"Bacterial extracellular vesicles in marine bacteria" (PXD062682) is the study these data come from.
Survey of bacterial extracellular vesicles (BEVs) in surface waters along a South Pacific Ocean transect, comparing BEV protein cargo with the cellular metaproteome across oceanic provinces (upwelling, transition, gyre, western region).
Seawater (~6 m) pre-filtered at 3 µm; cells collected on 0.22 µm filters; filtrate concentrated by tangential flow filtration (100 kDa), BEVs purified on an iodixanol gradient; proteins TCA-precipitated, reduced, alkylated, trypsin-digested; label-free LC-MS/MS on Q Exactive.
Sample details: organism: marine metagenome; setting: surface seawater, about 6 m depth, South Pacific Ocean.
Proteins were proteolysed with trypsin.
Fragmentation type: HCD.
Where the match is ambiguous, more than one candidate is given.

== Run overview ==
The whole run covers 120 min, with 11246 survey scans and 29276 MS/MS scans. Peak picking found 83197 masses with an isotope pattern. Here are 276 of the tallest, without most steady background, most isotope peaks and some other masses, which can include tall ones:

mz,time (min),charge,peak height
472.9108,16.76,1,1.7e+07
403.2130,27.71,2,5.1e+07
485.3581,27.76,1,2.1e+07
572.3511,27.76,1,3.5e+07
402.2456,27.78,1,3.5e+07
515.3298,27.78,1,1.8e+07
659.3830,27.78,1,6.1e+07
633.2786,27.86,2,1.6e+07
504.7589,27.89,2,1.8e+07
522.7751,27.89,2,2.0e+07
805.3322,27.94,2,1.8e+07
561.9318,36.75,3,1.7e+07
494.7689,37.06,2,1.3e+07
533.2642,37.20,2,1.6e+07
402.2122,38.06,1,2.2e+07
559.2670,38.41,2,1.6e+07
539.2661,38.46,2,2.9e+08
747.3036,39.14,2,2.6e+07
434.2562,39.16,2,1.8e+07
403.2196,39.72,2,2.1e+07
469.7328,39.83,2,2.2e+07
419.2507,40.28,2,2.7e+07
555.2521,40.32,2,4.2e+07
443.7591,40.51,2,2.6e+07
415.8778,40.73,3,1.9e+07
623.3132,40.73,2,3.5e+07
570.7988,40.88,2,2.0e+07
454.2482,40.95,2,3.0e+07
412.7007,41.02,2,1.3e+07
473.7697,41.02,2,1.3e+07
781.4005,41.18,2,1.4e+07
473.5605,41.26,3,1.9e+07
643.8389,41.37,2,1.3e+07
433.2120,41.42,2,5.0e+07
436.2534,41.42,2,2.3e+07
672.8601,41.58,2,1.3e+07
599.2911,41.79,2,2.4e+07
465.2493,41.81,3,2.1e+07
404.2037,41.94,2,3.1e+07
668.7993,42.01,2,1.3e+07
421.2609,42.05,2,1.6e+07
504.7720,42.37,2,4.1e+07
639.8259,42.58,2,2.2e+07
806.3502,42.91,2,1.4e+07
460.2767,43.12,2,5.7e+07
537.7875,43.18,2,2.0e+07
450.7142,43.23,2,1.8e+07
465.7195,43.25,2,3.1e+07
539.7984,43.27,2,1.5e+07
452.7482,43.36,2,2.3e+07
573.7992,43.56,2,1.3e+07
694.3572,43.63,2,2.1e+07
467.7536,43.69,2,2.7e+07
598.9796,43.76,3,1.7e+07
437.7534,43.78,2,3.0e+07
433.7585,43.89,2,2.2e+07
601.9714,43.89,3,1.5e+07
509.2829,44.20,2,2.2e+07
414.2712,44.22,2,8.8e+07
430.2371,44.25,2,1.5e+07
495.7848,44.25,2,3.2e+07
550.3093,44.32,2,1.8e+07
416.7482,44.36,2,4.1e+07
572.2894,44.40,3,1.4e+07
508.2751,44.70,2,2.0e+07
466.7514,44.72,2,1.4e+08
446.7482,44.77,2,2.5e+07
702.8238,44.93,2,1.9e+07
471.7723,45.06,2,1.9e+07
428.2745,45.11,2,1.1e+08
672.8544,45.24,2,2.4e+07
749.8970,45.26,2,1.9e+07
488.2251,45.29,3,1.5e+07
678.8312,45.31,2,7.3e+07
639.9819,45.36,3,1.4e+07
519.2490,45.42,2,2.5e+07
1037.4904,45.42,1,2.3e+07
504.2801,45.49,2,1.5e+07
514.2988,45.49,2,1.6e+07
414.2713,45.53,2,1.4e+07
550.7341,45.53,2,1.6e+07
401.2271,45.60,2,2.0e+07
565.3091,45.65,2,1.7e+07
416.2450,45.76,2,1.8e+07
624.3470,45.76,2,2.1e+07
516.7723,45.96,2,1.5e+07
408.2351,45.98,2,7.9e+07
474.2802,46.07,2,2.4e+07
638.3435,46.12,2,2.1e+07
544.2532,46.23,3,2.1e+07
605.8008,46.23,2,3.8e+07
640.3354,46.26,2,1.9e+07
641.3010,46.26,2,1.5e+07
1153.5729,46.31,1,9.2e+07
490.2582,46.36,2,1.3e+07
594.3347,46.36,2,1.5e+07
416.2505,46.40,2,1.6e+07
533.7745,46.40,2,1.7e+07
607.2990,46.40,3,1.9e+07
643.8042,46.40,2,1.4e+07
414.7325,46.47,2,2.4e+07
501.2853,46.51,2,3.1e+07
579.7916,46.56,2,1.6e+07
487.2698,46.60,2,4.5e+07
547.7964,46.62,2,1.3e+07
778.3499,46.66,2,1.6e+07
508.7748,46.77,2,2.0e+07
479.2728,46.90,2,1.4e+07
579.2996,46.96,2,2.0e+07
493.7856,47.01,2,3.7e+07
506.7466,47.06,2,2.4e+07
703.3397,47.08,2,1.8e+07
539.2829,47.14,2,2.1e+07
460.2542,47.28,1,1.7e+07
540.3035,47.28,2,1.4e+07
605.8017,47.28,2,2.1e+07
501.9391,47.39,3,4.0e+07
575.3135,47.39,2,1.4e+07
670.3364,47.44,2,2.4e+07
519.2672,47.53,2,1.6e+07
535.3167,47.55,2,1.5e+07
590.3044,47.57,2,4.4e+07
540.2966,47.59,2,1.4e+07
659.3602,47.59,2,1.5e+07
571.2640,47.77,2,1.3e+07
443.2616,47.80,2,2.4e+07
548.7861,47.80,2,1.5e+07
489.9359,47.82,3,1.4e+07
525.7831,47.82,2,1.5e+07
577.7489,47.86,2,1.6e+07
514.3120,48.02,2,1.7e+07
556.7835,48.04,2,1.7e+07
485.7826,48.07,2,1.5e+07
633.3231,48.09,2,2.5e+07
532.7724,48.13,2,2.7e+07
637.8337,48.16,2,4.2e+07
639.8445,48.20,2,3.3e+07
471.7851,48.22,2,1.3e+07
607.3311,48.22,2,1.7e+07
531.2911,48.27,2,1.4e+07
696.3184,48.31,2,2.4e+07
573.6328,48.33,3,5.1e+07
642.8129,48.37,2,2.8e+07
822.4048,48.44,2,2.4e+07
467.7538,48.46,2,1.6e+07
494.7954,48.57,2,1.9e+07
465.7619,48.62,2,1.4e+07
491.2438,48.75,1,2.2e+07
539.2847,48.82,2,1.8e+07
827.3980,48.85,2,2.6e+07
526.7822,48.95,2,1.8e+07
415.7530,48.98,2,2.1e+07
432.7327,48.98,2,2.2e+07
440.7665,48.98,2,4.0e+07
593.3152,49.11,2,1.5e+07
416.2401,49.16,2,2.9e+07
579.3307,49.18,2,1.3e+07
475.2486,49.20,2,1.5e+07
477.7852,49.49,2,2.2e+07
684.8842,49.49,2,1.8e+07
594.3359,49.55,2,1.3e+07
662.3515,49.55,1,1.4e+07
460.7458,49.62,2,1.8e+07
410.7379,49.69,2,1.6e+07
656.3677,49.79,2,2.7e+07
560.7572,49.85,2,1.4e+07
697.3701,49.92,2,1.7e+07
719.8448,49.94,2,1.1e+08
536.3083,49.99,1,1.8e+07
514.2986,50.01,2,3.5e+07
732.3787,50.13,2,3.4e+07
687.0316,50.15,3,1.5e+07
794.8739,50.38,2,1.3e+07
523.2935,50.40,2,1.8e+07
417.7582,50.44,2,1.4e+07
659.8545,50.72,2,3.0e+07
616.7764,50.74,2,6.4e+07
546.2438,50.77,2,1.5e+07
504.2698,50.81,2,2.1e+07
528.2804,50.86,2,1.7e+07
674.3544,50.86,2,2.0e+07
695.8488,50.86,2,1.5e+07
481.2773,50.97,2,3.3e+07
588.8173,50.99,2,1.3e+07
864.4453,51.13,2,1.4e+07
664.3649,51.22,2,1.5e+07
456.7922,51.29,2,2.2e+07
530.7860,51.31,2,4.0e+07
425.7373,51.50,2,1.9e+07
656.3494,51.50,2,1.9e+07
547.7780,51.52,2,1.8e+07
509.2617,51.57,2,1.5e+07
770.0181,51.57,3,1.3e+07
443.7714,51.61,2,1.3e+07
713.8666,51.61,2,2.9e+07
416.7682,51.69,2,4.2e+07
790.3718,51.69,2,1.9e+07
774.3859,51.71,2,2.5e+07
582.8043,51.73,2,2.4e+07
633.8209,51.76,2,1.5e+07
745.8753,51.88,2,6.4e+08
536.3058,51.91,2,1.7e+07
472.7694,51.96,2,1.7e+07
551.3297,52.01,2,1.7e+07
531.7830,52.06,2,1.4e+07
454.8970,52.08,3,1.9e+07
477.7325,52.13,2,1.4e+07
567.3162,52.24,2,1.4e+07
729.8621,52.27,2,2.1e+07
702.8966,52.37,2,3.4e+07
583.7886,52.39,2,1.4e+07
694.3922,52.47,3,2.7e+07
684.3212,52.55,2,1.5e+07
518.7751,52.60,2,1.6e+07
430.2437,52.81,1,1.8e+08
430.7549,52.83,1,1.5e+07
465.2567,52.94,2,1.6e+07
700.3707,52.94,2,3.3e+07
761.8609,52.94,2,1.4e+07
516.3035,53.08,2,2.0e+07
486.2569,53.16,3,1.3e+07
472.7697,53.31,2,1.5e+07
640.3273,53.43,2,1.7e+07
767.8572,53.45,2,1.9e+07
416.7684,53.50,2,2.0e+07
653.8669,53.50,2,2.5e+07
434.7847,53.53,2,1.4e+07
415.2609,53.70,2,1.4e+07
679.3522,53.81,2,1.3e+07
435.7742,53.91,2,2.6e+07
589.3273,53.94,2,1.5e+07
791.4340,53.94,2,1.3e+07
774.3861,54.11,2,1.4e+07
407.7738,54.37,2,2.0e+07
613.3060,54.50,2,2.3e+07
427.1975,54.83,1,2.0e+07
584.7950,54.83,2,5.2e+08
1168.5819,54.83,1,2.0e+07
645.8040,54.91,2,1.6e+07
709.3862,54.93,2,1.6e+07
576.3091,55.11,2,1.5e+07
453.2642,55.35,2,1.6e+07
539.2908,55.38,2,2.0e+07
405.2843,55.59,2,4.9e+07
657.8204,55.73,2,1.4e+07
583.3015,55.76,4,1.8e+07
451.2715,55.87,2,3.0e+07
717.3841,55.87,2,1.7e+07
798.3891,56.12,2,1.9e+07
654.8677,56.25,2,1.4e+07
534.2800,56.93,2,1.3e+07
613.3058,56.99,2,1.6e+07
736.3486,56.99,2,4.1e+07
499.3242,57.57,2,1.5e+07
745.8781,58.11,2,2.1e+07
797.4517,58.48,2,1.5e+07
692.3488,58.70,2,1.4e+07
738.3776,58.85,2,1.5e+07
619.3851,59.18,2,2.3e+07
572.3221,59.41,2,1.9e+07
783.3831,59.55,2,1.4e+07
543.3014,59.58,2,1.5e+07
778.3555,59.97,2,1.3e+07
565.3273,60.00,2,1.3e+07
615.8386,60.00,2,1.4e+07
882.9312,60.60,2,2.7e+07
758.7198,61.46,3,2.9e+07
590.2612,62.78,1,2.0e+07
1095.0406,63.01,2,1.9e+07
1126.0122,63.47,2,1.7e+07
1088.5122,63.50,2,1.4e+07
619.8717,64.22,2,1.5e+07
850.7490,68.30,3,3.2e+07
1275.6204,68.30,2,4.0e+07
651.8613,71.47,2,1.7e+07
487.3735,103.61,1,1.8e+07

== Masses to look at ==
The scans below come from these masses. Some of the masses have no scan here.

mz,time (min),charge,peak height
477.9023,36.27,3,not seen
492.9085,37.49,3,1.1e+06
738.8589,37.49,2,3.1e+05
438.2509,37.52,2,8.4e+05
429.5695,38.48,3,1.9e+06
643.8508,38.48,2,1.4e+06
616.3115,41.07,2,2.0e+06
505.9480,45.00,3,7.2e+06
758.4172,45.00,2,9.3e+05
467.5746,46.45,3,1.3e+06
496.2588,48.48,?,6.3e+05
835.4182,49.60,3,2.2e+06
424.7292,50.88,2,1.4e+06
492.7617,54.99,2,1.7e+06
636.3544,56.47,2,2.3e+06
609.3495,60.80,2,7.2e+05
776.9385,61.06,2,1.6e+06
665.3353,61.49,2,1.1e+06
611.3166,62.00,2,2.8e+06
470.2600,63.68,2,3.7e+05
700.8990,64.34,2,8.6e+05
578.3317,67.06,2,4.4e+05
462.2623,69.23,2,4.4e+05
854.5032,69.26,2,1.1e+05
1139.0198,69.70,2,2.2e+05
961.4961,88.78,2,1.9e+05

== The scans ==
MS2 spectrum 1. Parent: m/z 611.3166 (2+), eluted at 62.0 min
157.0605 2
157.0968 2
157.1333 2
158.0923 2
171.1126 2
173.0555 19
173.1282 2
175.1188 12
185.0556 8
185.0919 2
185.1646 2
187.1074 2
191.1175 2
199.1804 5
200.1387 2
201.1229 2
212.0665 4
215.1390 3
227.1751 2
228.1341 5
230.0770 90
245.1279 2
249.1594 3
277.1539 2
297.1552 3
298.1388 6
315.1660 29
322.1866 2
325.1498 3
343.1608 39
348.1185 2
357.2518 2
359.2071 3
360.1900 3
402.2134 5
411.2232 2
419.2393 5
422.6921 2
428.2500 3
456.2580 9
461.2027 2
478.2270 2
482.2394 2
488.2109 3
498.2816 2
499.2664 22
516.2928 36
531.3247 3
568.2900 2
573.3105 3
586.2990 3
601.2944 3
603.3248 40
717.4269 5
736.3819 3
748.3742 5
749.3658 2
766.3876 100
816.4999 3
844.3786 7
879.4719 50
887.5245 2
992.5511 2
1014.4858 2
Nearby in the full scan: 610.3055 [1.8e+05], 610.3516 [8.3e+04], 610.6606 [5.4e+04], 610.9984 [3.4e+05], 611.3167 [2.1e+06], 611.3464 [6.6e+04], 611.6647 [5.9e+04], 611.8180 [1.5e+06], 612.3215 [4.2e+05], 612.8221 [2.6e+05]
Explained peaks:
mz,ion
175.1188,y(1) +R
322.1866,y(2) +F
419.2393,y(3) +P
516.2928,y(4) +P
603.3248,y(5) +S
766.3876,y(6) +Y
879.4719,y(7) +I
992.5511,y(8) +L
173.0555,b(2) +DG
230.0770,b(3) +G
343.1608,b(4) +L
158.0923,y(1)-NH3
402.2134,y(3)-NH3
498.2816,y(4)-H2O
499.2664,y(4)-NH3
586.2990,y(5)-NH3
748.3742,y(6)-H2O
749.3658,y(6)-NH3
212.0665,b(3)-H2O
325.1498,b(4)-H2O
601.2944,b(6)-H2O
315.1660,a(4)
157.0968,int. SP-CO
171.1126,int. GL
185.0919,int. SP
199.1804,int. LI-CO
227.1751,int. LI
228.1341,int. GGL
245.1279,int. PF
249.1594,int. IY-CO
277.1539,int. IY
Matches:
1. DGGLIYSPPFR | 99%

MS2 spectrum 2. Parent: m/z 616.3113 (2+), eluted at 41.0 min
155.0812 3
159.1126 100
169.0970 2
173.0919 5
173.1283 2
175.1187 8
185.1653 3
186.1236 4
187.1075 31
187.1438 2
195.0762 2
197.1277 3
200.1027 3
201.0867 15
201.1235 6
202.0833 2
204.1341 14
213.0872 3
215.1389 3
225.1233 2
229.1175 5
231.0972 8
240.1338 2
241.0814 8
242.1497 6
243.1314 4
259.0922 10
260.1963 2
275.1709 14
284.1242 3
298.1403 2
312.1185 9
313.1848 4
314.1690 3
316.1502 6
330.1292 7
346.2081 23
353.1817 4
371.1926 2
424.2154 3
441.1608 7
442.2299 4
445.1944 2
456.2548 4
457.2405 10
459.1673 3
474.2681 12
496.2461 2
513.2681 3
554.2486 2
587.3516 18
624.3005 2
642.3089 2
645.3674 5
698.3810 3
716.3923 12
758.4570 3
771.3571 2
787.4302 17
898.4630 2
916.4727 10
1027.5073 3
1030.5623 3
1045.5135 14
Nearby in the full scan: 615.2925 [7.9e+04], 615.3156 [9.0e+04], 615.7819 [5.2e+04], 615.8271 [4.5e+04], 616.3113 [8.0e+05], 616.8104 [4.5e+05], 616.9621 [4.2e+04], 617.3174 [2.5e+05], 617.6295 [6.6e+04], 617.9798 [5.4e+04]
Explained peaks:
mz,ion
204.1341,y(2) +GK
275.1709,y(3) +A
346.2081,y(4) +A
474.2681,y(5) +Q
587.3516,y(6) +L
716.3923,y(7) +E
787.4302,y(8) +A
916.4727,y(9) +E
1045.5135,y(10) +E
187.1075,b(2) +SV
316.1502,b(3) +E
445.1944,b(4) +E
186.1236,y(2)-H2O
457.2405,y(5)-NH3
698.3810,y(7)-H2O
898.4630,y(9)-H2O
1027.5073,y(10)-H2O
169.0970,b(2)-H2O
298.1403,b(3)-H2O
159.1126,a(2)
173.0919,int. EA-CO
200.1027,int. QA
201.0867,int. EA
201.1235,int. VE-CO
215.1389,int. EL-CO
225.1233,int. EL-H2O
229.1175,int. VE
231.0972,int. EE-CO
241.0814,int. EE-H2O
242.1497,int. LQ
243.1314,int. EL
259.0922,int. EE
312.1185,int. EEA-H2O
313.1848,int. LQA
314.1690,int. AEL
330.1292,int. EEA
353.1817,int. ELQ-H2O
371.1926,int. ELQ
442.2299,int. AELQ
Matches:
1. SVEEAELQAAGK | 99%

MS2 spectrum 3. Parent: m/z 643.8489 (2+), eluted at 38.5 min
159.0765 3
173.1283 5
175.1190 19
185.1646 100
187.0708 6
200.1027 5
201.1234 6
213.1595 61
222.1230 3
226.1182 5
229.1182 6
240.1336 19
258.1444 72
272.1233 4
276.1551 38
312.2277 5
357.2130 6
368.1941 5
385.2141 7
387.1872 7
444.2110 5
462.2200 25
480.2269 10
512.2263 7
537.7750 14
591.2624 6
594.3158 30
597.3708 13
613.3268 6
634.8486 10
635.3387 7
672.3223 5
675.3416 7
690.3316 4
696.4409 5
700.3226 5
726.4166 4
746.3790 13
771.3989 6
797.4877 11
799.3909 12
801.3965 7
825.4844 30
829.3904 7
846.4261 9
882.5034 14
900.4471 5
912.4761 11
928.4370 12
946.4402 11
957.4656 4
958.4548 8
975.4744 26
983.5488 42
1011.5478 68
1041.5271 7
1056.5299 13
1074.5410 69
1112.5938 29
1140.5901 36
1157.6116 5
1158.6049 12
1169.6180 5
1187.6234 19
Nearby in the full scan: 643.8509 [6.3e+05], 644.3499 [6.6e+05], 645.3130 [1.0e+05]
Explained peaks:
mz,ion
276.1551,y(2) +EK
462.2200,y(4) +GE
591.2624,y(5) +E
690.3316,y(6) +V
846.4261,y(7) +R
975.4744,y(8) +E
1074.5410,y(9) +V
537.7750,y(9)++
1187.6234,y(10) +L
594.3158,y(10)++
213.1595,b(2) +VL
312.2277,b(3) +V
597.3708,b(5) +ER
696.4409,b(6) +V
825.4844,b(7) +E
882.5034,b(8) +G
1011.5478,b(9) +E
1140.5901,b(10) +E
258.1444,y(2)-H2O
387.1872,y(3)-H2O
444.2110,y(4)-H2O
672.3223,y(6)-H2O
957.4656,y(8)-H2O
958.4548,y(8)-NH3
1056.5299,y(9)-H2O
1169.6180,y(10)-H2O
185.1646,a(2)
797.4877,a(7)
983.5488,a(9)
1112.5938,a(10)
634.8486,prec-H2O++
635.3387,prec-NH3++
159.0765,int. EG-CO
187.0708,int. EG
201.1234,int. VE-CO
229.1182,int. VE
Matches:
1. VLVERVEGEEK | 99%

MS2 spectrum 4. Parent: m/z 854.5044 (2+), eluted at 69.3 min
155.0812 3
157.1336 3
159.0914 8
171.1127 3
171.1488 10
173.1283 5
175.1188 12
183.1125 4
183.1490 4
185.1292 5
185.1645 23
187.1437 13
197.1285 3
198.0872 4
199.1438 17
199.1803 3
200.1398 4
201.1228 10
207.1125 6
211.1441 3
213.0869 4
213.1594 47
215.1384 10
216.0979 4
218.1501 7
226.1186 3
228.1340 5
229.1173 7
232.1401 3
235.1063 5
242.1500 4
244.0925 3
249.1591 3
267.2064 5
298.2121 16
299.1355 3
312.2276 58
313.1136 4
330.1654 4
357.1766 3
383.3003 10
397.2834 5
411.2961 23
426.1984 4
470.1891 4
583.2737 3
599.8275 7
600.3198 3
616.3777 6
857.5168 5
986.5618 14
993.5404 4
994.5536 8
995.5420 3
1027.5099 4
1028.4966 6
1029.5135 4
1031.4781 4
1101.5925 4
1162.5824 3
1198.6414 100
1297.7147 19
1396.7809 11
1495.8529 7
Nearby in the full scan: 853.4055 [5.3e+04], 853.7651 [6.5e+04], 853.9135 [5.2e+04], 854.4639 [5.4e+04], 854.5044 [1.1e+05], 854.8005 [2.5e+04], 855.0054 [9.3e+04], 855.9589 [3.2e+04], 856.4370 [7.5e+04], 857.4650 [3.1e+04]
Explained peaks:
mz,ion
175.1188,y(1) +R
232.1401,y(2) +G
616.3777,y(6)
857.5168,y(8) +QL
986.5618,y(9) +E
1101.5925,y(10) +D
1198.6414,y(11) +P
599.8275,y(11)++
1297.7147,y(12) +V
1396.7809,y(13) +V
1495.8529,y(14) +V
213.1594,b(2) +IV
312.2276,b(3) +V
411.2961,b(4) +V
185.1645,a(2)
383.3003,a(4)
157.1336,int. LA-CO
171.1127,int. IG
171.1488,int. VV-CO
173.1283,int. LS-CO
183.1125,int. LS-H2O
185.1292,int. LA
197.1285,int. VP
199.1438,int. VV
201.1228,int. LS
213.0869,int. PD
242.1500,int. QL
298.2121,int. VVV
397.2834,int. VVVV
470.1891,int. PDEQ
583.2737,int. PDEQL
Matches:
1. IVVVVPDEQLSLAIGR | 99%

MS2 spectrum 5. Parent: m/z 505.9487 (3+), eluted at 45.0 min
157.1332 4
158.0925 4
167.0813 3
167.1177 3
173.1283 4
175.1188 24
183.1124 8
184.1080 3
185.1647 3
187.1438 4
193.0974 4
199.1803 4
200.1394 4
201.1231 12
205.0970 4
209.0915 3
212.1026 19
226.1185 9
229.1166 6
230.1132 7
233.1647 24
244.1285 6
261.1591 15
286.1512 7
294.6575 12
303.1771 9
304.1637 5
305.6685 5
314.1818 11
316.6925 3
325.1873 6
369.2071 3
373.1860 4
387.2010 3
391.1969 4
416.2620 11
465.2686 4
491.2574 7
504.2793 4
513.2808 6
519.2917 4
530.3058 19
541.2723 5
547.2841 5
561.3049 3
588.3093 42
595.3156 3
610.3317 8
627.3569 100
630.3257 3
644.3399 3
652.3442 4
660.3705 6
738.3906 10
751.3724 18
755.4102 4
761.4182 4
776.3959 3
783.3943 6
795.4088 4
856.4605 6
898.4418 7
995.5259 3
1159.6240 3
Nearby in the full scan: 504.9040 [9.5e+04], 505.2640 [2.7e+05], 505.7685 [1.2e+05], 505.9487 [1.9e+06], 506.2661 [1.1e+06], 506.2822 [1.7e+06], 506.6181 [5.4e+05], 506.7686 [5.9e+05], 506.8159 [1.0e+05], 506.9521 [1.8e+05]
Explained peaks:
mz,ion
175.1188,y(1) +R
303.1771,y(2) +Q
416.2620,y(3) +I
530.3058,y(4) +N
627.3569,y(5) +P
314.1818,y(5)++
755.4102,y(6) +Q
856.4605,y(7) +T
1159.6240,y(10) +FGV
229.1166,b(2) +ID
504.2793,b(4) +KF
561.3049,b(5) +G
660.3705,b(6) +V
761.4182,b(7) +T
158.0925,y(1)-NH3
286.1512,y(2)-NH3
513.2808,y(4)-NH3
610.3317,y(5)-NH3
305.6685,y(5)-NH3++
738.3906,y(6)-NH3
995.5259,y(9)-NH3
244.1285,b(4)-NH3++
201.1231,a(2)
184.1080,int. PN-CO
205.0970,int. FG
212.1026,int. PN
226.1185,int. QP
230.1132,int. TQ
304.1637,int. FGV
325.1873,int. PNI
391.1969,int. DKF
Matches:
1. IDKFGVTQPNIQR | 99%

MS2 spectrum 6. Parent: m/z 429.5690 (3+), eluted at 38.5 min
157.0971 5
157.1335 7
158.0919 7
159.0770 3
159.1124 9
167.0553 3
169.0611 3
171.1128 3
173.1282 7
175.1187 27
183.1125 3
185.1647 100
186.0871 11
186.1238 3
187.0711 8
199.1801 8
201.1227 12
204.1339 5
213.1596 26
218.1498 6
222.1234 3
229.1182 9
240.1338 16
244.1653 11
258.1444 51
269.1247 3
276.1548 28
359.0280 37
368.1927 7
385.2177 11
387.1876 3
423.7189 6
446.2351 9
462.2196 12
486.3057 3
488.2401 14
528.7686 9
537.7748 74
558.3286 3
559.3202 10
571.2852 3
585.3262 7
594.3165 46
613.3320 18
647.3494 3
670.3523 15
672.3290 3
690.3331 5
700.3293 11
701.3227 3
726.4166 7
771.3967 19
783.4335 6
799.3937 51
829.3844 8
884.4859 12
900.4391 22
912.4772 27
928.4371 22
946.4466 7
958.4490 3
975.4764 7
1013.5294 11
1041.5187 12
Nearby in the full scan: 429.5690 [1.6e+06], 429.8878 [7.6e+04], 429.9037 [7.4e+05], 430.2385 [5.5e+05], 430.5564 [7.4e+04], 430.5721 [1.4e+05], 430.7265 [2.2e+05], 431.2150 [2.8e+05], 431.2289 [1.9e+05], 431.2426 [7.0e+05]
Same neutral mass as scan 3, in a different charge state and at about the same time. The peaks in common include scan 3's b(2), y(2), y(4), y(6), y(8), y(9)++ and y(10)++.
Explained peaks:
mz,ion
276.1548,y(2) +EK
462.2196,y(4) +GE
690.3331,y(6) +VE
423.7189,y(7)++ +R
975.4764,y(8) +E
488.2401,y(8)++
537.7748,y(9)++ +V
594.3165,y(10)++ +L
213.1596,b(2) +VL
258.1444,y(2)-H2O
387.1876,y(3)-H2O
958.4490,y(8)-NH3
528.7686,y(9)-H2O++
185.1647,a(2)
159.0770,int. EG-CO
169.0611,int. EG-H2O
187.0711,int. EG
201.1227,int. VE-CO
229.1182,int. VE
385.2177,int. VER
Matches:
1. VLVERVEGEEK | 99%

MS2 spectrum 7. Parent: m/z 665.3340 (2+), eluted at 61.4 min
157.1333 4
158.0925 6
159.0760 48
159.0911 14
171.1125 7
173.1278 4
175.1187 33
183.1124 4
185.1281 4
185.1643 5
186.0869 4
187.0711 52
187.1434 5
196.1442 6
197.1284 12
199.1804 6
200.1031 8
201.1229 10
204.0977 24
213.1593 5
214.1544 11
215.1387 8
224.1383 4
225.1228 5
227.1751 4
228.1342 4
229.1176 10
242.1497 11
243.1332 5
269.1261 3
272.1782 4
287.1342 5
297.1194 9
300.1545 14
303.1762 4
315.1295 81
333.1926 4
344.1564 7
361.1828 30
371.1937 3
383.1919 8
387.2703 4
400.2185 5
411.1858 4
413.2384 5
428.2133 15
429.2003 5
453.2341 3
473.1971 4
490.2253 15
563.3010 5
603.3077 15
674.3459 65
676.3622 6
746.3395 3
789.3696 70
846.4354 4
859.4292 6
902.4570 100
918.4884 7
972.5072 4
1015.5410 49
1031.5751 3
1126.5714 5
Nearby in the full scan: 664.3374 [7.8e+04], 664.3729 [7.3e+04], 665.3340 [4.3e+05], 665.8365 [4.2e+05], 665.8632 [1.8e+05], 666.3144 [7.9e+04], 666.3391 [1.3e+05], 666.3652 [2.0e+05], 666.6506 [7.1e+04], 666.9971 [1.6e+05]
Explained peaks:
mz,ion
175.1187,y(1) +R
361.1828,y(3) +GE
490.2253,y(4) +E
603.3077,y(5) +L
674.3459,y(6) +A
789.3696,y(7) +D
902.4570,y(8) +I
1015.5410,y(9) +I
187.0711,b(2) +DA
315.1295,b(3) +Q
428.2133,b(4) +I
158.0925,y(1)-NH3
344.1564,y(3)-NH3
473.1971,y(4)-NH3
1126.5714,y(10)-NH3
563.3010,y(10)-H2O++
297.1194,b(3)-H2O
411.1858,b(4)-NH3
159.0760,a(2)
287.1342,a(3)
400.2185,a(4)
157.1333,int. AL-CO
185.1281,int. AL
199.1804,int. II-CO
200.1031,int. AQ
201.1229,int. ID-CO
214.1544,int. QI-CO
215.1387,int. LE-CO
225.1228,int. LE-H2O
227.1751,int. II
229.1176,int. ID
242.1497,int. QI
243.1332,int. LE
300.1545,int. IDA
371.1937,int. ALEG
413.2384,int. IIDA
429.2003,int. DALE
Matches:
1. DAQIIDALEGER | 99%

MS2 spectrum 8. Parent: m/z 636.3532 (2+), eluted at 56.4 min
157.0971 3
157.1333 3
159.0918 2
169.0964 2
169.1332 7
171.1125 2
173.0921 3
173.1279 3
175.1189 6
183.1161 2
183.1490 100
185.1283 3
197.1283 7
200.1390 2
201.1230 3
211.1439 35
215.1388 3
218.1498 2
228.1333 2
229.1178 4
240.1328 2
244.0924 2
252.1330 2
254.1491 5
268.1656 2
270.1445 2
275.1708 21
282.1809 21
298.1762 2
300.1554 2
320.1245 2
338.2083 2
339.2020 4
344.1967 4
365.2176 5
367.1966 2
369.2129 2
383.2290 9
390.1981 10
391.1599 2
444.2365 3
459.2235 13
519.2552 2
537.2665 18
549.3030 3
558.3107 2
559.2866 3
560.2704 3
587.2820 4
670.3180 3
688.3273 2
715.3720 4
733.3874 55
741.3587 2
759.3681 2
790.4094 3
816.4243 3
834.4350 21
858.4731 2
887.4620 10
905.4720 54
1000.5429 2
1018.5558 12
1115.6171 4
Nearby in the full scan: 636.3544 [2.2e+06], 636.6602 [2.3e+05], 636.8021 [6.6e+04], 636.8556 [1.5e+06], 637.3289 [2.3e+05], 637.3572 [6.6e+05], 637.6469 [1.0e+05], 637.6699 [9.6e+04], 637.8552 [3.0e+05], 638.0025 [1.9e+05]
Explained peaks:
mz,ion
218.1498,y(2) +AK
275.1708,y(3) +G
390.1981,y(4) +D
537.2665,y(5) +F
733.3874,y(7) +PV
367.1966,y(7)++
834.4350,y(8) +T
905.4720,y(9) +A
1018.5558,y(10) +I
1115.6171,y(11) +P
558.3107,y(11)++
157.0971,b(2) +GV
254.1491,b(3) +P
200.1390,y(2)-H2O
201.1230,y(2)-NH3
519.2552,y(5)-H2O
715.3720,y(7)-H2O
816.4243,y(8)-H2O
887.4620,y(9)-H2O
444.2365,y(9)-H2O++
1000.5429,y(10)-H2O
549.3030,y(11)-H2O++
157.1333,int. IA-CO
169.1332,int. VP-CO
173.0921,int. AT
183.1490,int. PI-CO
185.1283,int. IA
197.1283,int. VP
211.1439,int. PI
244.0924,int. DGA
252.1330,int. ATP-H2O
270.1445,int. ATP
282.1809,int. PIA
298.1762,int. TPV
320.1245,int. FDG
344.1967,int. PVF
369.2129,int. ATPV
383.2290,int. PIAT
391.1599,int. FDGA
459.2235,int. PVFD
587.2820,int. PVFDGA
Matches:
1. GVPIATPVFDGAK | 99%

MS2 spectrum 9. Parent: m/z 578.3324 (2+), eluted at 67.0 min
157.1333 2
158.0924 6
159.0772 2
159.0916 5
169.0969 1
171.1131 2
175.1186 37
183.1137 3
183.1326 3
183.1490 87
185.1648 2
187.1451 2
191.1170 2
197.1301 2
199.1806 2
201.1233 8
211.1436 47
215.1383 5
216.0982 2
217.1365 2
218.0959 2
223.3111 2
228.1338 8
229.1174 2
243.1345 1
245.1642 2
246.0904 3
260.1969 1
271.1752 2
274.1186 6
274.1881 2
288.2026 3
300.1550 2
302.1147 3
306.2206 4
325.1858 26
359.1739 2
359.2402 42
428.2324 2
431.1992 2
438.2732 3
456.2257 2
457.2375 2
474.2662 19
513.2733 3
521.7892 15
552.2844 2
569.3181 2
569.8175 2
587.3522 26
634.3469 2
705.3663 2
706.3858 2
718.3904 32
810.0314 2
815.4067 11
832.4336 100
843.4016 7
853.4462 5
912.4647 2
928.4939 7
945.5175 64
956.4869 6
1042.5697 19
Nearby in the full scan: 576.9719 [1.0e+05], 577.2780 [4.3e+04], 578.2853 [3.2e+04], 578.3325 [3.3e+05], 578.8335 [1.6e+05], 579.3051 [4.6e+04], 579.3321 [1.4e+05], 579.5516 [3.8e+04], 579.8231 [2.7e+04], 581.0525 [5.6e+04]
Explained peaks:
mz,ion
175.1186,y(1) +R
288.2026,y(2) +L
359.2402,y(3) +A
474.2662,y(4) +D
587.3522,y(5) +L
718.3904,y(6) +M
832.4336,y(7) +N
945.5175,y(8) +L
1042.5697,y(9) +P
521.7892,y(9)++
211.1436,b(2) +LP
438.2732,b(4) +LN
158.0924,y(1)-NH3
271.1752,y(2)-NH3
457.2375,y(4)-NH3
815.4067,y(7)-NH3
928.4939,y(8)-NH3
513.2733,y(9)-NH3++
306.2206,b(3)-H2O
552.2844,b(5)-NH3
183.1490,a(2)
569.8175,prec-NH3++
201.1233,int. LD-CO
218.0959,int. NM-CO
228.1338,int. LN
229.1174,int. LD
246.0904,int. NM
300.1550,int. LDA
325.1858,int. PLN
359.1739,int. LNM
456.2257,int. PLNM
Matches:
1. LPLNMLDALR | 99%

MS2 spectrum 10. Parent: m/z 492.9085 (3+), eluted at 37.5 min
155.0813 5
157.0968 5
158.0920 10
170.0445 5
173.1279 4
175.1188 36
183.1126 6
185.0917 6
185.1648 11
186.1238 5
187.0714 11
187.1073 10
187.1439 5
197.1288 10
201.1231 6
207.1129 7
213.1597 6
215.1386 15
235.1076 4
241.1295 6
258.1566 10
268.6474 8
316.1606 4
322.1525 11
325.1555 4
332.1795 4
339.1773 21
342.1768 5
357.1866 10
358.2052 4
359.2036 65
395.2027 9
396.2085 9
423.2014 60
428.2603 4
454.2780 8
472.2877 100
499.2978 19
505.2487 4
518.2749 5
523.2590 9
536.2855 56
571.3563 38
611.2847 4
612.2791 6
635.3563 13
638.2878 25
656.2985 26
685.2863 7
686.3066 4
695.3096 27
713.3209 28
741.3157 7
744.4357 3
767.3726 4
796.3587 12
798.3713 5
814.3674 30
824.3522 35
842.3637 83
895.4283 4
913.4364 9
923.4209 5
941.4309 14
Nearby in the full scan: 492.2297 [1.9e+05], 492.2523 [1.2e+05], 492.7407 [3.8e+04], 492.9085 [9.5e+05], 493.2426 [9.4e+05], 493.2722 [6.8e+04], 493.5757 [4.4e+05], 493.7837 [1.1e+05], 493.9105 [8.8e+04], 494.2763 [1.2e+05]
Explained peaks:
mz,ion
175.1188,y(1) +R
322.1525,y(2) +M(+15.99)
423.2014,y(3) +T
536.2855,y(4) +L
268.6474,y(4)++
635.3563,y(5) +V
357.1866,b(3) +EAR
656.2985,b(6) +PSD
713.3209,b(7) +G
842.3637,b(8) +E
941.4309,b(9) +V
158.0920,y(1)-NH3
258.1566,y(2)-CH4SO
359.2036,y(3)-CH4SO
472.2877,y(4)-CH4SO
518.2749,y(4)-H2O
571.3563,y(5)-CH4SO
339.1773,b(3)-H2O
523.2590,b(5)-H2O
638.2878,b(6)-H2O
695.3096,b(7)-H2O
824.3522,b(8)-H2O
923.4209,b(9)-H2O
814.3674,a(8)
913.4364,a(9)
157.0968,int. PS-CO
185.0917,int. PS
185.1648,int. VL-CO
187.0714,int. GE
187.1439,int. LT-CO
197.1288,int. LT-H2O
213.1597,int. VL
215.1386,int. LT
Matches:
1. EARPSDGEVLTM(+15.99)R | 99%

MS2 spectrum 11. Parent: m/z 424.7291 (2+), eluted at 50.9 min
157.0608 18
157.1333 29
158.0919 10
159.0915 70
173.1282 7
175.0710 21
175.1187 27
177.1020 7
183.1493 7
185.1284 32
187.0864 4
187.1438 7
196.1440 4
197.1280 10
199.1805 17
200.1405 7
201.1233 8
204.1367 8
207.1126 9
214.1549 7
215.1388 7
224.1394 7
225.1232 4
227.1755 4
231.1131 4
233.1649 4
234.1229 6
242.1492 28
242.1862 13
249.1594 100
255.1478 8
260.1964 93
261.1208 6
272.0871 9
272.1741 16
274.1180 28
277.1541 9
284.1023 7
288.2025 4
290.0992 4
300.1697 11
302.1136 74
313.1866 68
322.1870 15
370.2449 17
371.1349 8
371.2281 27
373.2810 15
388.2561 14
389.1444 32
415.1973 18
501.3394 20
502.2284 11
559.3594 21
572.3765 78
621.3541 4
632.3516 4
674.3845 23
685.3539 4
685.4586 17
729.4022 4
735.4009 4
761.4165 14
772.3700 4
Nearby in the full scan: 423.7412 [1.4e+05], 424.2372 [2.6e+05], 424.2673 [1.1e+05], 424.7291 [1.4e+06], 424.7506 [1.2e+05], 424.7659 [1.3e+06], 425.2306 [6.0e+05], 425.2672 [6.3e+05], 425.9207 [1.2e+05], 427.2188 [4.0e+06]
Explained peaks:
mz,ion
260.1964,y(2) +LK
373.2810,y(3) +I
559.3594,y(4) +W
674.3845,y(5) +D
761.4165,y(6) +S
175.0710,b(2) +SS
290.0992,b(3) +D
242.1862,y(2)-H2O
157.0608,b(2)-H2O
272.0871,b(3)-H2O
371.1349,int. SDW-H2O
389.1444,int. SDW
415.1973,int. DWI
502.2284,int. SDWI
159.0915,imm(W)
Matches:
1. SSDWILK | 98%

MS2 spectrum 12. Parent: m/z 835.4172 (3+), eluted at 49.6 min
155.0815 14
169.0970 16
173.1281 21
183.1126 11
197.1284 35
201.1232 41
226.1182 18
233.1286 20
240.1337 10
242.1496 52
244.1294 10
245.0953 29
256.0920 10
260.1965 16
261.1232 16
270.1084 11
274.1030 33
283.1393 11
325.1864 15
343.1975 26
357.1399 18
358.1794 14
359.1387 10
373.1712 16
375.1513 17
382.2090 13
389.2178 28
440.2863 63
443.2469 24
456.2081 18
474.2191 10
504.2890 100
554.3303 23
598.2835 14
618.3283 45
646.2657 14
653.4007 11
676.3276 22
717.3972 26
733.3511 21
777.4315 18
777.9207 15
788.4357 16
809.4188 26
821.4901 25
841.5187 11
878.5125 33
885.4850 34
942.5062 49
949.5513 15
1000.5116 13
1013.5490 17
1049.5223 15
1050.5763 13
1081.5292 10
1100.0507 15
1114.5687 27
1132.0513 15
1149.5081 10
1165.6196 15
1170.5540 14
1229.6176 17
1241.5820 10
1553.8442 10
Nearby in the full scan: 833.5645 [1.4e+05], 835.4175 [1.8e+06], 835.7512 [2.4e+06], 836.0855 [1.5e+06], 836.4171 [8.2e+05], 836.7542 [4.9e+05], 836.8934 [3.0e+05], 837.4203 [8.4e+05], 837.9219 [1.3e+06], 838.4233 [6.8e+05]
Explained peaks:
mz,ion
260.1965,y(2) +IK
504.2890,y(4) +PM(+15.99)
618.3283,y(5) +N
717.3972,y(6) +V
788.4357,y(7) +A
885.4850,y(8) +P
443.2469,y(8)++
942.5062,y(9) +G
1013.5490,y(10) +A
1229.6176,y(12) +DT
809.4188,y(15)++ +PYK
1081.5292,y(21)++
1132.0513,y(22)++ +T
242.1496,b(3) +AAV
343.1975,b(4) +T
440.2863,y(4)-CH4SO
244.1294,y(4)-NH3++
554.3303,y(5)-CH4SO
653.4007,y(6)-CH4SO
821.4901,y(8)-CH4SO
878.5125,y(9)-CH4SO
949.5513,y(10)-CH4SO
1165.6196,y(12)-CH4SO
1049.5223,y(21)-CH4SO++
1100.0507,y(22)-CH4SO++
325.1864,b(4)-H2O
382.2090,b(5)-H2O
598.2835,b(7)-H2O
1170.5540,b(24)-H2O++
155.0815,int. GP
169.0970,int. PA
173.1281,int. VT-CO
183.1126,int. VT-H2O
201.1232,int. VT
226.1182,int. AGP
233.1286,int. PY-CO
245.0953,int. PM(+15.99)
256.0920,int. TGD-H2O
261.1232,int. PY
270.1084,int. GDP
274.1030,int. TGD
358.1794,int. PM(+15.99)I
359.1387,int. NPM(+15.99)
373.1712,int. VTGD
375.1513,int. TGDT
389.2178,int. PYK
676.3276,int. PYKDTA
Matches:
1. AAVTGDTVGDPYKDTAGPAVNPM(+15.99)IK | 99%

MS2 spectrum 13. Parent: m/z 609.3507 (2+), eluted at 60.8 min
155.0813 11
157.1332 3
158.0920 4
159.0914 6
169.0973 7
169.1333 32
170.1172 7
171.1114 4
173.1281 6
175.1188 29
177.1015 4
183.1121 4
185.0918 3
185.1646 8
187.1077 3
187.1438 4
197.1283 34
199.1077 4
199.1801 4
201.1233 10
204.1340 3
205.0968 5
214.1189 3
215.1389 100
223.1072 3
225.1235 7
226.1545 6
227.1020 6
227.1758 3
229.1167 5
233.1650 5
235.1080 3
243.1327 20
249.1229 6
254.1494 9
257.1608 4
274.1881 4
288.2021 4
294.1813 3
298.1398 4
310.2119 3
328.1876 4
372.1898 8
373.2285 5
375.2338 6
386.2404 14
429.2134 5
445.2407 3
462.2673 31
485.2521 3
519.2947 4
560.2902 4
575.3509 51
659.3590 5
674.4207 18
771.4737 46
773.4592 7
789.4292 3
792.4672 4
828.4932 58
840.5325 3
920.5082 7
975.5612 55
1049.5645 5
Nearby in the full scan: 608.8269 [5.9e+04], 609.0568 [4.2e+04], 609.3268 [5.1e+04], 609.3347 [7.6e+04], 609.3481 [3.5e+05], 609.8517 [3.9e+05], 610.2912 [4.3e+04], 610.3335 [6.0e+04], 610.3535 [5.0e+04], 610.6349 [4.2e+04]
Explained peaks:
mz,ion
175.1188,y(1) +R
274.1881,y(2) +V
375.2338,y(3) +T
462.2673,y(4) +S
575.3509,y(5) +L
674.4207,y(6) +V
771.4737,y(7) +P
386.2404,y(7)++
828.4932,y(8) +G
975.5612,y(9) +F
243.1327,b(2) +EI
158.0920,y(1)-NH3
257.1608,y(2)-NH3
445.2407,y(4)-NH3
225.1235,b(2)-H2O
372.1898,b(3)-H2O
429.2134,b(4)-H2O
215.1389,a(2)
155.0813,int. GP
169.1333,int. PV-CO
173.1281,int. LS-CO
177.1015,int. FG-CO
183.1121,int. LS-H2O
197.1283,int. PV
201.1233,int. LS
205.0968,int. FG
254.1494,int. GPV
310.2119,int. PVL
Matches:
1. EIFGPVLSTVR | 99%

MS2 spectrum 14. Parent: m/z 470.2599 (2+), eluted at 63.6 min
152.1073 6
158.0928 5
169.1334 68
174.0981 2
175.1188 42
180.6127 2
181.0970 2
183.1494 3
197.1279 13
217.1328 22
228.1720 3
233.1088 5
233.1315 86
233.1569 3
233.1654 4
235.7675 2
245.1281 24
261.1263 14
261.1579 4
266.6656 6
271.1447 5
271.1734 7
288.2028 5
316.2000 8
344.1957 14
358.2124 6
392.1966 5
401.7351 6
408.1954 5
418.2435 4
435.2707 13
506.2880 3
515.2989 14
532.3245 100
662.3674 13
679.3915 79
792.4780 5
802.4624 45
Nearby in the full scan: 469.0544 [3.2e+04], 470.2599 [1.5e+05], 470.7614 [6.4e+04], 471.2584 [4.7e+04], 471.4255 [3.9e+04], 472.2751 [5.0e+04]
Explained peaks:
mz,ion
175.1188,y(1) +R
288.2028,y(2) +L
435.2707,y(3) +F
532.3245,y(4) +P
266.6656,y(4)++
679.3915,y(5) +F
792.4780,y(6) +L
261.1263,b(2) +M(+15.99)L
408.1954,b(3) +F
158.0928,y(1)-NH3
271.1734,y(2)-NH3
418.2435,y(3)-NH3
515.2989,y(4)-NH3
662.3674,y(5)-NH3
197.1279,b(2)-CH4SO
344.1957,b(3)-CH4SO
233.1315,a(2)
217.1328,int. FP-CO
233.1654,int. LF-CO
245.1281,int. FP
261.1579,int. LF
358.2124,int. LFP
392.1966,int. FPF
Matches:
1. M(+15.99)LFPFLR | 50%
2. M(+15.99)IFPFLR | 50%
These differ only by I and L, which have the same mass.

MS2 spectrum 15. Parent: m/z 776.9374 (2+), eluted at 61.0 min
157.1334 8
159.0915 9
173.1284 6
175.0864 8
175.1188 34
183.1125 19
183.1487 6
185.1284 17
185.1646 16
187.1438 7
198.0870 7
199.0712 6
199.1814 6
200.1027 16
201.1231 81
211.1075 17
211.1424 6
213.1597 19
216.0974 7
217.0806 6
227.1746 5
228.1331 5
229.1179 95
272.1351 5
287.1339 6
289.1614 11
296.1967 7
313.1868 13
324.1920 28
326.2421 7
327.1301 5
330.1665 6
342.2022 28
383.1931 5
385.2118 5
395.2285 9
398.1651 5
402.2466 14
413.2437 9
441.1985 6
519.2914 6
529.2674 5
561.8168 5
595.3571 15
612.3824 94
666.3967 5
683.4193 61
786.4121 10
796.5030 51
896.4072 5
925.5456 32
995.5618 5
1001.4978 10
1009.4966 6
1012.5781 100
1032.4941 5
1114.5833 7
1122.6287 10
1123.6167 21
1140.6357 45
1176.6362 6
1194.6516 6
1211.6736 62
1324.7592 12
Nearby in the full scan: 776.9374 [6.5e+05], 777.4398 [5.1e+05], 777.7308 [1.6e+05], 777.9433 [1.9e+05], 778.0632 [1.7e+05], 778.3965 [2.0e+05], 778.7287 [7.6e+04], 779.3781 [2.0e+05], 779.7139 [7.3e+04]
Explained peaks:
mz,ion
175.1188,y(1) +R
289.1614,y(2) +N
402.2466,y(3) +L
612.3824,y(5) +PI
683.4193,y(6) +A
796.5030,y(7) +L
925.5456,y(8) +E
1012.5781,y(9) +S
1140.6357,y(10) +Q
1211.6736,y(11) +A
1324.7592,y(12) +I
229.1179,b(2) +EV
342.2022,b(3) +I
413.2437,b(4) +A
272.1351,y(2)-NH3
595.3571,y(5)-NH3
666.3967,y(6)-NH3
1122.6287,y(10)-H2O
1123.6167,y(10)-NH3
561.8168,y(10)-H2O++
1194.6516,y(11)-NH3
211.1075,b(2)-H2O
324.1920,b(3)-H2O
395.2285,b(4)-H2O
201.1231,a(2)
157.1334,int. IA-CO
183.1487,int. PI-CO
185.1284,int. IA
185.1646,int. VI-CO
198.0870,int. QS-H2O
199.0712,int. SE-H2O
199.1814,int. IL-CO
200.1027,int. AQ
211.1424,int. PI
213.1597,int. VI
216.0974,int. QS
217.0806,int. SE
227.1746,int. IL
228.1331,int. LN
287.1339,int. AQS
313.1868,int. IAQ
330.1665,int. SEL
Matches:
1. EVIAQSELAPILNR | 99%

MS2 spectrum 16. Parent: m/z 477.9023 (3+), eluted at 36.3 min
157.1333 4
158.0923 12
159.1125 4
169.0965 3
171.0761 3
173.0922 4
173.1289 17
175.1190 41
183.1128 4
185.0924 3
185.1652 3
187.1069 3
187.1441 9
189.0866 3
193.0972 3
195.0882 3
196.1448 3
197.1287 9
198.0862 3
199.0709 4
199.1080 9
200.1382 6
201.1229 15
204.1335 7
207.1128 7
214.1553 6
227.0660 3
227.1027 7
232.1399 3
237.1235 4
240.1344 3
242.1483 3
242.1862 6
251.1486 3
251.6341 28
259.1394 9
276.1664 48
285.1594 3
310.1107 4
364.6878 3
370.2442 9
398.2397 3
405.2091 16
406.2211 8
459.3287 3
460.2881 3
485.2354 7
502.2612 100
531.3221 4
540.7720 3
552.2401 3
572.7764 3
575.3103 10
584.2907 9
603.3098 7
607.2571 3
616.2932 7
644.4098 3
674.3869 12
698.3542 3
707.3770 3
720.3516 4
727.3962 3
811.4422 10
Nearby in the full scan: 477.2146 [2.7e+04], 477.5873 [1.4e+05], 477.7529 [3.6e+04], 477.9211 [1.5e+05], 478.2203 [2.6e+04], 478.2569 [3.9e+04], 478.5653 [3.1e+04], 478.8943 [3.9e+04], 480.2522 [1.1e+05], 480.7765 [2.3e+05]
Explained peaks:
mz,ion
175.1190,y(1) +R
276.1664,y(2) +T
460.2881,y(4) +AI
575.3103,y(5) +D
674.3869,y(6) +V
811.4422,y(7) +H
406.2211,y(7)++
572.7764,y(10)++ +GM(+15.99)E
616.2932,y(11)++ +S
201.1229,b(2) +VT
158.0923,y(1)-NH3
259.1394,y(2)-NH3
540.7720,y(10)-CH4SO++
584.2907,y(11)-CH4SO++
183.1128,b(2)-H2O
173.1289,a(2)
Matches:
1. VTSGM(+15.99)EHVDAITR | 99%

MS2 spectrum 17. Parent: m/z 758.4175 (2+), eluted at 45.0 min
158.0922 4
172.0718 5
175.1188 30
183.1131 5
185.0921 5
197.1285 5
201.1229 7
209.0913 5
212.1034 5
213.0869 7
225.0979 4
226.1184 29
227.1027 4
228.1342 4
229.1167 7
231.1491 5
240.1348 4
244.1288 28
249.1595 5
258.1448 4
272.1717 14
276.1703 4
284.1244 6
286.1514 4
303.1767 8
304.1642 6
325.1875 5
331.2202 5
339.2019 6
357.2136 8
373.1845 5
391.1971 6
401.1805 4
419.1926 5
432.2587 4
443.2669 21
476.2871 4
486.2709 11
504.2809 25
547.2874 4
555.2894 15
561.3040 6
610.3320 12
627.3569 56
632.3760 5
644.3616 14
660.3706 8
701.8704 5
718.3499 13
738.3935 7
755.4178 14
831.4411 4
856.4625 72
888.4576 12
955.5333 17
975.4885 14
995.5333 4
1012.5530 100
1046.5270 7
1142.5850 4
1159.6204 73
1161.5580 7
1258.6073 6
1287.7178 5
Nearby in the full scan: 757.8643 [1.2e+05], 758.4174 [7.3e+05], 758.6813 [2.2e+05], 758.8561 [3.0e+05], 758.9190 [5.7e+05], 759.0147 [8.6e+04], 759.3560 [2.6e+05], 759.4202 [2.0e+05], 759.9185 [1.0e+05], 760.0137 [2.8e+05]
Same neutral mass as scan 5, in a different charge state and at about the same time. Recurring here: that scan's b(5), b(6), y(1), y(2), y(5), y(6), y(7) and y(10).
Explained peaks:
mz,ion
175.1188,y(1) +R
303.1767,y(2) +Q
627.3569,y(5) +PNI
755.4178,y(6) +Q
856.4625,y(7) +T
955.5333,y(8) +V
1012.5530,y(9) +G
1159.6204,y(10) +F
1287.7178,y(11) +K
644.3616,y(11)++
701.8704,y(12)++ +D
229.1167,b(2) +ID
357.2136,b(3) +K
504.2809,b(4) +F
561.3040,b(5) +G
660.3706,b(6) +V
158.0922,y(1)-NH3
286.1514,y(2)-NH3
610.3320,y(5)-NH3
738.3935,y(6)-NH3
995.5333,y(9)-NH3
1142.5850,y(10)-NH3
339.2019,b(3)-H2O
486.2709,b(4)-H2O
201.1229,a(2)
476.2871,a(4)
632.3760,a(6)
212.1034,int. PN
226.1184,int. QP
228.1342,int. NI
240.1348,int. GVT-H2O
244.1288,int. DK
258.1448,int. GVT
276.1703,int. KF
304.1642,int. FGV
325.1875,int. PNI
391.1971,int. DKF
432.2587,int. KFGV
Matches:
1. IDKFGVTQPNIQR | 99%

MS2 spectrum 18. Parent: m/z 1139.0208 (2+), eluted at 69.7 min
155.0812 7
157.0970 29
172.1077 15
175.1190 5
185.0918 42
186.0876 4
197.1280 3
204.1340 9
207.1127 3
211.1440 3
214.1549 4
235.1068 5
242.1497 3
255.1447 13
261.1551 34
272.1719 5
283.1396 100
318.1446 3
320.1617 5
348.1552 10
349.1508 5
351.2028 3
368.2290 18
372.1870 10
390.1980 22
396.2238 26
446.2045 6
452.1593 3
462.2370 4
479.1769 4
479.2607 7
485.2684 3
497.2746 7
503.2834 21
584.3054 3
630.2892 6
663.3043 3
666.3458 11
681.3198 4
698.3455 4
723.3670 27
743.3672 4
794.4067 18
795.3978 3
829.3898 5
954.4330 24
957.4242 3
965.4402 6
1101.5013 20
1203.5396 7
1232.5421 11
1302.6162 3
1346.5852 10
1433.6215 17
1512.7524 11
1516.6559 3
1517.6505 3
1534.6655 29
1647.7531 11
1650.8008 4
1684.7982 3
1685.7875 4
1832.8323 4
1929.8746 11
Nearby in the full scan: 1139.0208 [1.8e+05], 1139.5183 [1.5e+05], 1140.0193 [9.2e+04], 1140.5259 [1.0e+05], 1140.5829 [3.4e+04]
Explained peaks:
mz,ion
204.1340,y(2) +GK
261.1551,y(3) +G
390.1980,y(4) +E
503.2834,y(5) +L
666.3458,y(6) +Y
723.3670,y(7) +G
794.4067,y(8) +A
954.4330,y(9) +C(+57.02)
1101.5013,y(10) +F
1232.5421,y(11) +M
1346.5852,y(12) +N
1433.6215,y(13) +S
1534.6655,y(14) +T
1647.7531,y(15) +I
1832.8323,y(17) +GQ
1929.8746,y(18) +P
965.4402,y(18)++
185.0918,b(2) +(+26.02)-SA
348.1552,b(3) +Y
630.2892,b(6) +PGQ
743.3672,b(7) +I
372.1870,y(4)-H2O
485.2684,y(5)-H2O
1516.6559,y(14)-H2O
1517.6505,y(14)-NH3
157.0970,a(2)
320.1617,a(3)
155.0812,int. PG
186.0876,int. GQ
207.1127,int. AY-CO
214.1549,int. QI-CO
235.1068,int. AY
242.1497,int. QI
283.1396,int. PGQ
318.1446,int. YPG
396.2238,int. PGQI
446.2045,int. YPGQ
452.1593,int. C(+57.02)AGY
497.2746,int. PGQIT
584.3054,int. PGQITS
Matches:
1. (+26.02)-SAYPGQITSNMFC(+57.02)AGYLEGGK | 80%

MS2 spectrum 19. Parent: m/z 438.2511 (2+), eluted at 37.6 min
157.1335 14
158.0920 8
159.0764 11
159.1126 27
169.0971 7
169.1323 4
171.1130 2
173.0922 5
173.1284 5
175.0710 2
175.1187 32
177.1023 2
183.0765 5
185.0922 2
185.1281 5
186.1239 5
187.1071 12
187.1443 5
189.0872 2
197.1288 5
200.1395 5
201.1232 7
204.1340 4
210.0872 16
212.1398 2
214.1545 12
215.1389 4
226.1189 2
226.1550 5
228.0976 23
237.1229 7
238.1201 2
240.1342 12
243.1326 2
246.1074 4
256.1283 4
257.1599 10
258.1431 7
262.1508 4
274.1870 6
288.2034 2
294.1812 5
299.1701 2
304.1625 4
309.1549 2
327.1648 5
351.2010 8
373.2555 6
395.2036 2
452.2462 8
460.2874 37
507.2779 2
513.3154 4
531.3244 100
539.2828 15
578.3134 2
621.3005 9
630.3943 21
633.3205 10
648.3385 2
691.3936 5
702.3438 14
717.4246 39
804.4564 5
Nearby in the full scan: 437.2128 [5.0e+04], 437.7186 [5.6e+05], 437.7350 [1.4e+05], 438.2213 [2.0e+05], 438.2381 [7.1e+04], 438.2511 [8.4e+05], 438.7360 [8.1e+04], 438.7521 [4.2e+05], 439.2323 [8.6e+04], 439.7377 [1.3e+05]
Explained peaks:
mz,ion
175.1187,y(1) +R
274.1870,y(2) +V
373.2555,y(3) +V
460.2874,y(4) +S
531.3244,y(5) +A
630.3943,y(6) +V
717.4246,y(7) +S
804.4564,y(8) +S
159.0764,b(2) +AS
246.1074,b(3) +S
158.0920,y(1)-NH3
257.1599,y(2)-NH3
513.3154,y(5)-H2O
228.0976,b(3)-H2O
327.1648,b(4)-H2O
159.1126,int. SV-CO
169.0971,int. SV-H2O
171.1130,int. VA
175.0710,int. SS
187.1071,int. SV
240.1342,int. SVA-H2O
258.1431,int. SVA
Matches:
1. ASSVASVVR | 99%

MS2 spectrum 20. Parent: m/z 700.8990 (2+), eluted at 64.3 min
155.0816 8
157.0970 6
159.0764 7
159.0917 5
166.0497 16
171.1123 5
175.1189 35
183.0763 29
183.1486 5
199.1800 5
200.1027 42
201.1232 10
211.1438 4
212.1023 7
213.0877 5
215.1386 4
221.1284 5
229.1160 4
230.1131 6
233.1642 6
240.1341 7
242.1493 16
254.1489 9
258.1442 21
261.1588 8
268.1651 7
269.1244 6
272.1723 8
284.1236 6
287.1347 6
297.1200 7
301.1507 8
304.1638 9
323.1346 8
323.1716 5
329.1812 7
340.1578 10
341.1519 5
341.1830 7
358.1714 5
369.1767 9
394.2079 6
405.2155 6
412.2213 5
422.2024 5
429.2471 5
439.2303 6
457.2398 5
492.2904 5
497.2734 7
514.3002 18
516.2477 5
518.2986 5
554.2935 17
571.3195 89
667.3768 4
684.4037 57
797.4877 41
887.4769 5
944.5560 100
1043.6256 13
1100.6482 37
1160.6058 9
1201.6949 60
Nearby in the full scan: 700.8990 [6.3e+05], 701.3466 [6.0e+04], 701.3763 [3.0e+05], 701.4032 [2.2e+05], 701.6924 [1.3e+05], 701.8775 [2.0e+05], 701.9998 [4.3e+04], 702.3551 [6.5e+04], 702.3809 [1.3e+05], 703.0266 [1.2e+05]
Explained peaks:
mz,ion
175.1189,y(1) +R
304.1638,y(2) +E
514.3002,y(4) +PL
571.3195,y(5) +G
684.4037,y(6) +I
797.4877,y(7) +L
944.5560,y(8) +F
1043.6256,y(9) +V
1100.6482,y(10) +G
1201.6949,y(11) +T
200.1027,b(2) +AQ
301.1507,b(3) +T
358.1714,b(4) +G
457.2398,b(5) +V
287.1347,y(2)-NH3
497.2734,y(4)-NH3
554.2935,y(5)-NH3
667.3768,y(6)-NH3
183.0763,b(2)-NH3
284.1236,b(3)-NH3
340.1578,b(4)-H2O
439.2303,b(5)-H2O
429.2471,a(5)
155.0816,int. GP
157.0970,int. GV
159.0764,int. TG
171.1123,int. IG
183.1486,int. PL-CO
211.1438,int. PL
212.1023,int. QT-H2O
230.1131,int. QT
233.1642,int. FL-CO
240.1341,int. TGV-H2O
258.1442,int. TGV
261.1588,int. FL
268.1651,int. IGP
405.2155,int. TGVF
Matches:
1. AQTGVFLIGPLER | 99%

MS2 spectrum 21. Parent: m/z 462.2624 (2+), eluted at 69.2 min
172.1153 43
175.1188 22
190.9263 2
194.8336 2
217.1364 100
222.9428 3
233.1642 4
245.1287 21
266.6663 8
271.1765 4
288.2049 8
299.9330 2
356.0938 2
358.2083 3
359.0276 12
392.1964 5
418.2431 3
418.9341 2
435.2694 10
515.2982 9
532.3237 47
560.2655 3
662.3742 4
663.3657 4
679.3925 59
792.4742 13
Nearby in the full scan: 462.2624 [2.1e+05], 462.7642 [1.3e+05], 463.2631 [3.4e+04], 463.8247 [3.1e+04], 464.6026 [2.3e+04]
Explained peaks:
mz,ion
175.1188,y(1) +R
288.2049,y(2) +L
435.2694,y(3) +F
532.3237,y(4) +P
266.6663,y(4)++
679.3925,y(5) +F
792.4742,y(6) +L
245.1287,b(2) +ML
392.1964,b(3) +F
271.1765,y(2)-NH3
418.2431,y(3)-NH3
515.2982,y(4)-NH3
662.3742,y(5)-NH3
217.1364,a(2)
Matches:
1. MLFPFLR | 50%
2. MIFPFLR | 50%
These differ only by I and L, which have the same mass.

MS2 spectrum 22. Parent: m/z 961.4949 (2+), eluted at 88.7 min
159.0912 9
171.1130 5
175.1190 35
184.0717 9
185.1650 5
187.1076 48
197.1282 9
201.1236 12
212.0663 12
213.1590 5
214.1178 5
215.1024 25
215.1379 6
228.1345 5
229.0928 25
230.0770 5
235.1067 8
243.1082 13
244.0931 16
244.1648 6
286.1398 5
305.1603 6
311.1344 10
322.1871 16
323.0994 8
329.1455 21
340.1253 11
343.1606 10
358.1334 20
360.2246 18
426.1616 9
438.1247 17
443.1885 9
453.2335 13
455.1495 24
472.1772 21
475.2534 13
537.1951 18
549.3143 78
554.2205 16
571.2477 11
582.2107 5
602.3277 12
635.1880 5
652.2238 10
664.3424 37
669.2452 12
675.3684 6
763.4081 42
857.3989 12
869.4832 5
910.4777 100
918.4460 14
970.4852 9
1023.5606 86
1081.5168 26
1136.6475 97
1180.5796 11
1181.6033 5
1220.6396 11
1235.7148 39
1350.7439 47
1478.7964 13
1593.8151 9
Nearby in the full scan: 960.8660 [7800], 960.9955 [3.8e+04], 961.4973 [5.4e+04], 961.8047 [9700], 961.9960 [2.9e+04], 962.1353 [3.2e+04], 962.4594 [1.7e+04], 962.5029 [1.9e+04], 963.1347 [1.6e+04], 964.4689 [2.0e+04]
Explained peaks:
mz,ion
175.1190,y(1) +R
322.1871,y(2) +F
549.3143,y(4) +NI
664.3424,y(5) +D
763.4081,y(6) +V
910.4777,y(7) +F
1023.5606,y(8) +L
1136.6475,y(9) +L
1235.7148,y(10) +V
1350.7439,y(11) +D
1478.7964,y(12) +Q
215.1024,b(2) +DV
329.1455,b(3) +N
443.1885,b(4) +N
571.2477,b(5) +Q
305.1603,y(2)-NH3
311.1344,b(3)-H2O
426.1616,b(4)-NH3
554.2205,b(5)-NH3
669.2452,b(6)-NH3
187.1076,a(2)
185.1650,int. VL-CO
213.1590,int. VL
214.1178,int. VN
228.1345,int. NI
229.0928,int. NN
230.0770,int. DN
243.1082,int. NQ
244.0931,int. QD
343.1606,int. QDV
358.1334,int. NQD
472.1772,int. NNQD
475.2534,int. LFVD
Matches:
1. DVNNQDVLLFVDNIFR via the M+1 peak | 99%

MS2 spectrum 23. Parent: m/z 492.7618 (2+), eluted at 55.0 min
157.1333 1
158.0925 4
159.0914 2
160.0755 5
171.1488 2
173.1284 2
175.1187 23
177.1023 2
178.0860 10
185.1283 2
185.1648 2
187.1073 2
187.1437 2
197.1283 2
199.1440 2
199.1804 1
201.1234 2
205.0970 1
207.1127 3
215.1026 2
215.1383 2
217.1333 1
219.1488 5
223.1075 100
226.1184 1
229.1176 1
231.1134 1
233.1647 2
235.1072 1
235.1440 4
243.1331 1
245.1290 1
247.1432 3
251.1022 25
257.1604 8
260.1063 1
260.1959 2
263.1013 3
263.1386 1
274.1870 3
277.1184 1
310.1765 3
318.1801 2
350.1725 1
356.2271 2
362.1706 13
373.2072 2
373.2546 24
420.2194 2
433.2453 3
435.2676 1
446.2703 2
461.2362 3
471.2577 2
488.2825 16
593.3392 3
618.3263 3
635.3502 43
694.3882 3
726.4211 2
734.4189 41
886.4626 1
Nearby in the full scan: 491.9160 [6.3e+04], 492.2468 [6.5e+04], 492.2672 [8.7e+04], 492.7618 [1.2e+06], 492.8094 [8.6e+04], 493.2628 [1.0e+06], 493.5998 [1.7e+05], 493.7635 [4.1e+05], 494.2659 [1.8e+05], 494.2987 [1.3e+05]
Explained peaks:
mz,ion
175.1187,y(1) +R
274.1870,y(2) +V
373.2546,y(3) +V
488.2825,y(4) +D
635.3502,y(5) +F
318.1801,y(5)++
734.4189,y(6) +V
251.1022,b(2) +SY
350.1725,b(3) +V
158.0925,y(1)-NH3
257.1604,y(2)-NH3
356.2271,y(3)-NH3
471.2577,y(4)-NH3
618.3263,y(5)-NH3
223.1075,a(2)
171.1488,int. VV-CO
187.1073,int. DV-CO
199.1440,int. VV
215.1026,int. DV
219.1488,int. VF-CO
235.1072,int. FD-CO
235.1440,int. YV-CO
247.1432,int. VF
263.1013,int. FD
263.1386,int. YV
362.1706,int. VFD
461.2362,int. VFDV
Matches:
1. SYVFDVVR | 99%

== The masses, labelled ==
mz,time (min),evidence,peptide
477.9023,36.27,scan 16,VTSGM(+15.99)EHVDAITR
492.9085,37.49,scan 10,EARPSDGEVLTM(+15.99)R
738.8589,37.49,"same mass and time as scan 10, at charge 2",EARPSDGEVLTM(+15.99)R
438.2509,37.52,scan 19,ASSVASVVR
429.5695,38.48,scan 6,VLVERVEGEEK
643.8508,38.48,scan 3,VLVERVEGEEK
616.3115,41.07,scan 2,SVEEAELQAAGK
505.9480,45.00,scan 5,IDKFGVTQPNIQR
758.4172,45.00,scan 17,IDKFGVTQPNIQR
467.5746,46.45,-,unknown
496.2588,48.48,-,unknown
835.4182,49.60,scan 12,AAVTGDTVGDPYKDTAGPAVNPM(+15.99)IK
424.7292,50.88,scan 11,SSDWILK
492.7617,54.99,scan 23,SYVFDVVR
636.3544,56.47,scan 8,GVPIATPVFDGAK
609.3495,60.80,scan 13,EIFGPVLSTVR
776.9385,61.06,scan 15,EVIAQSELAPILNR
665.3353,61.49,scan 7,DAQIIDALEGER
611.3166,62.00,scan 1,DGGLIYSPPFR
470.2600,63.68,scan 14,M(+15.99)LFPFLR (I or L uncertain)
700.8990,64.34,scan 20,AQTGVFLIGPLER
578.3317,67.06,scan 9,LPLNMLDALR
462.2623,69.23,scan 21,MLFPFLR (I or L uncertain)
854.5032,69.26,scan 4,IVVVVPDEQLSLAIGR
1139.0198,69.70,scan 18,(+26.02)-SAYPGQITSNMFC(+57.02)AGYLEGGK (uncertain)
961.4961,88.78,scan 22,DVNNQDVLLFVDNIFR via the M+1 peak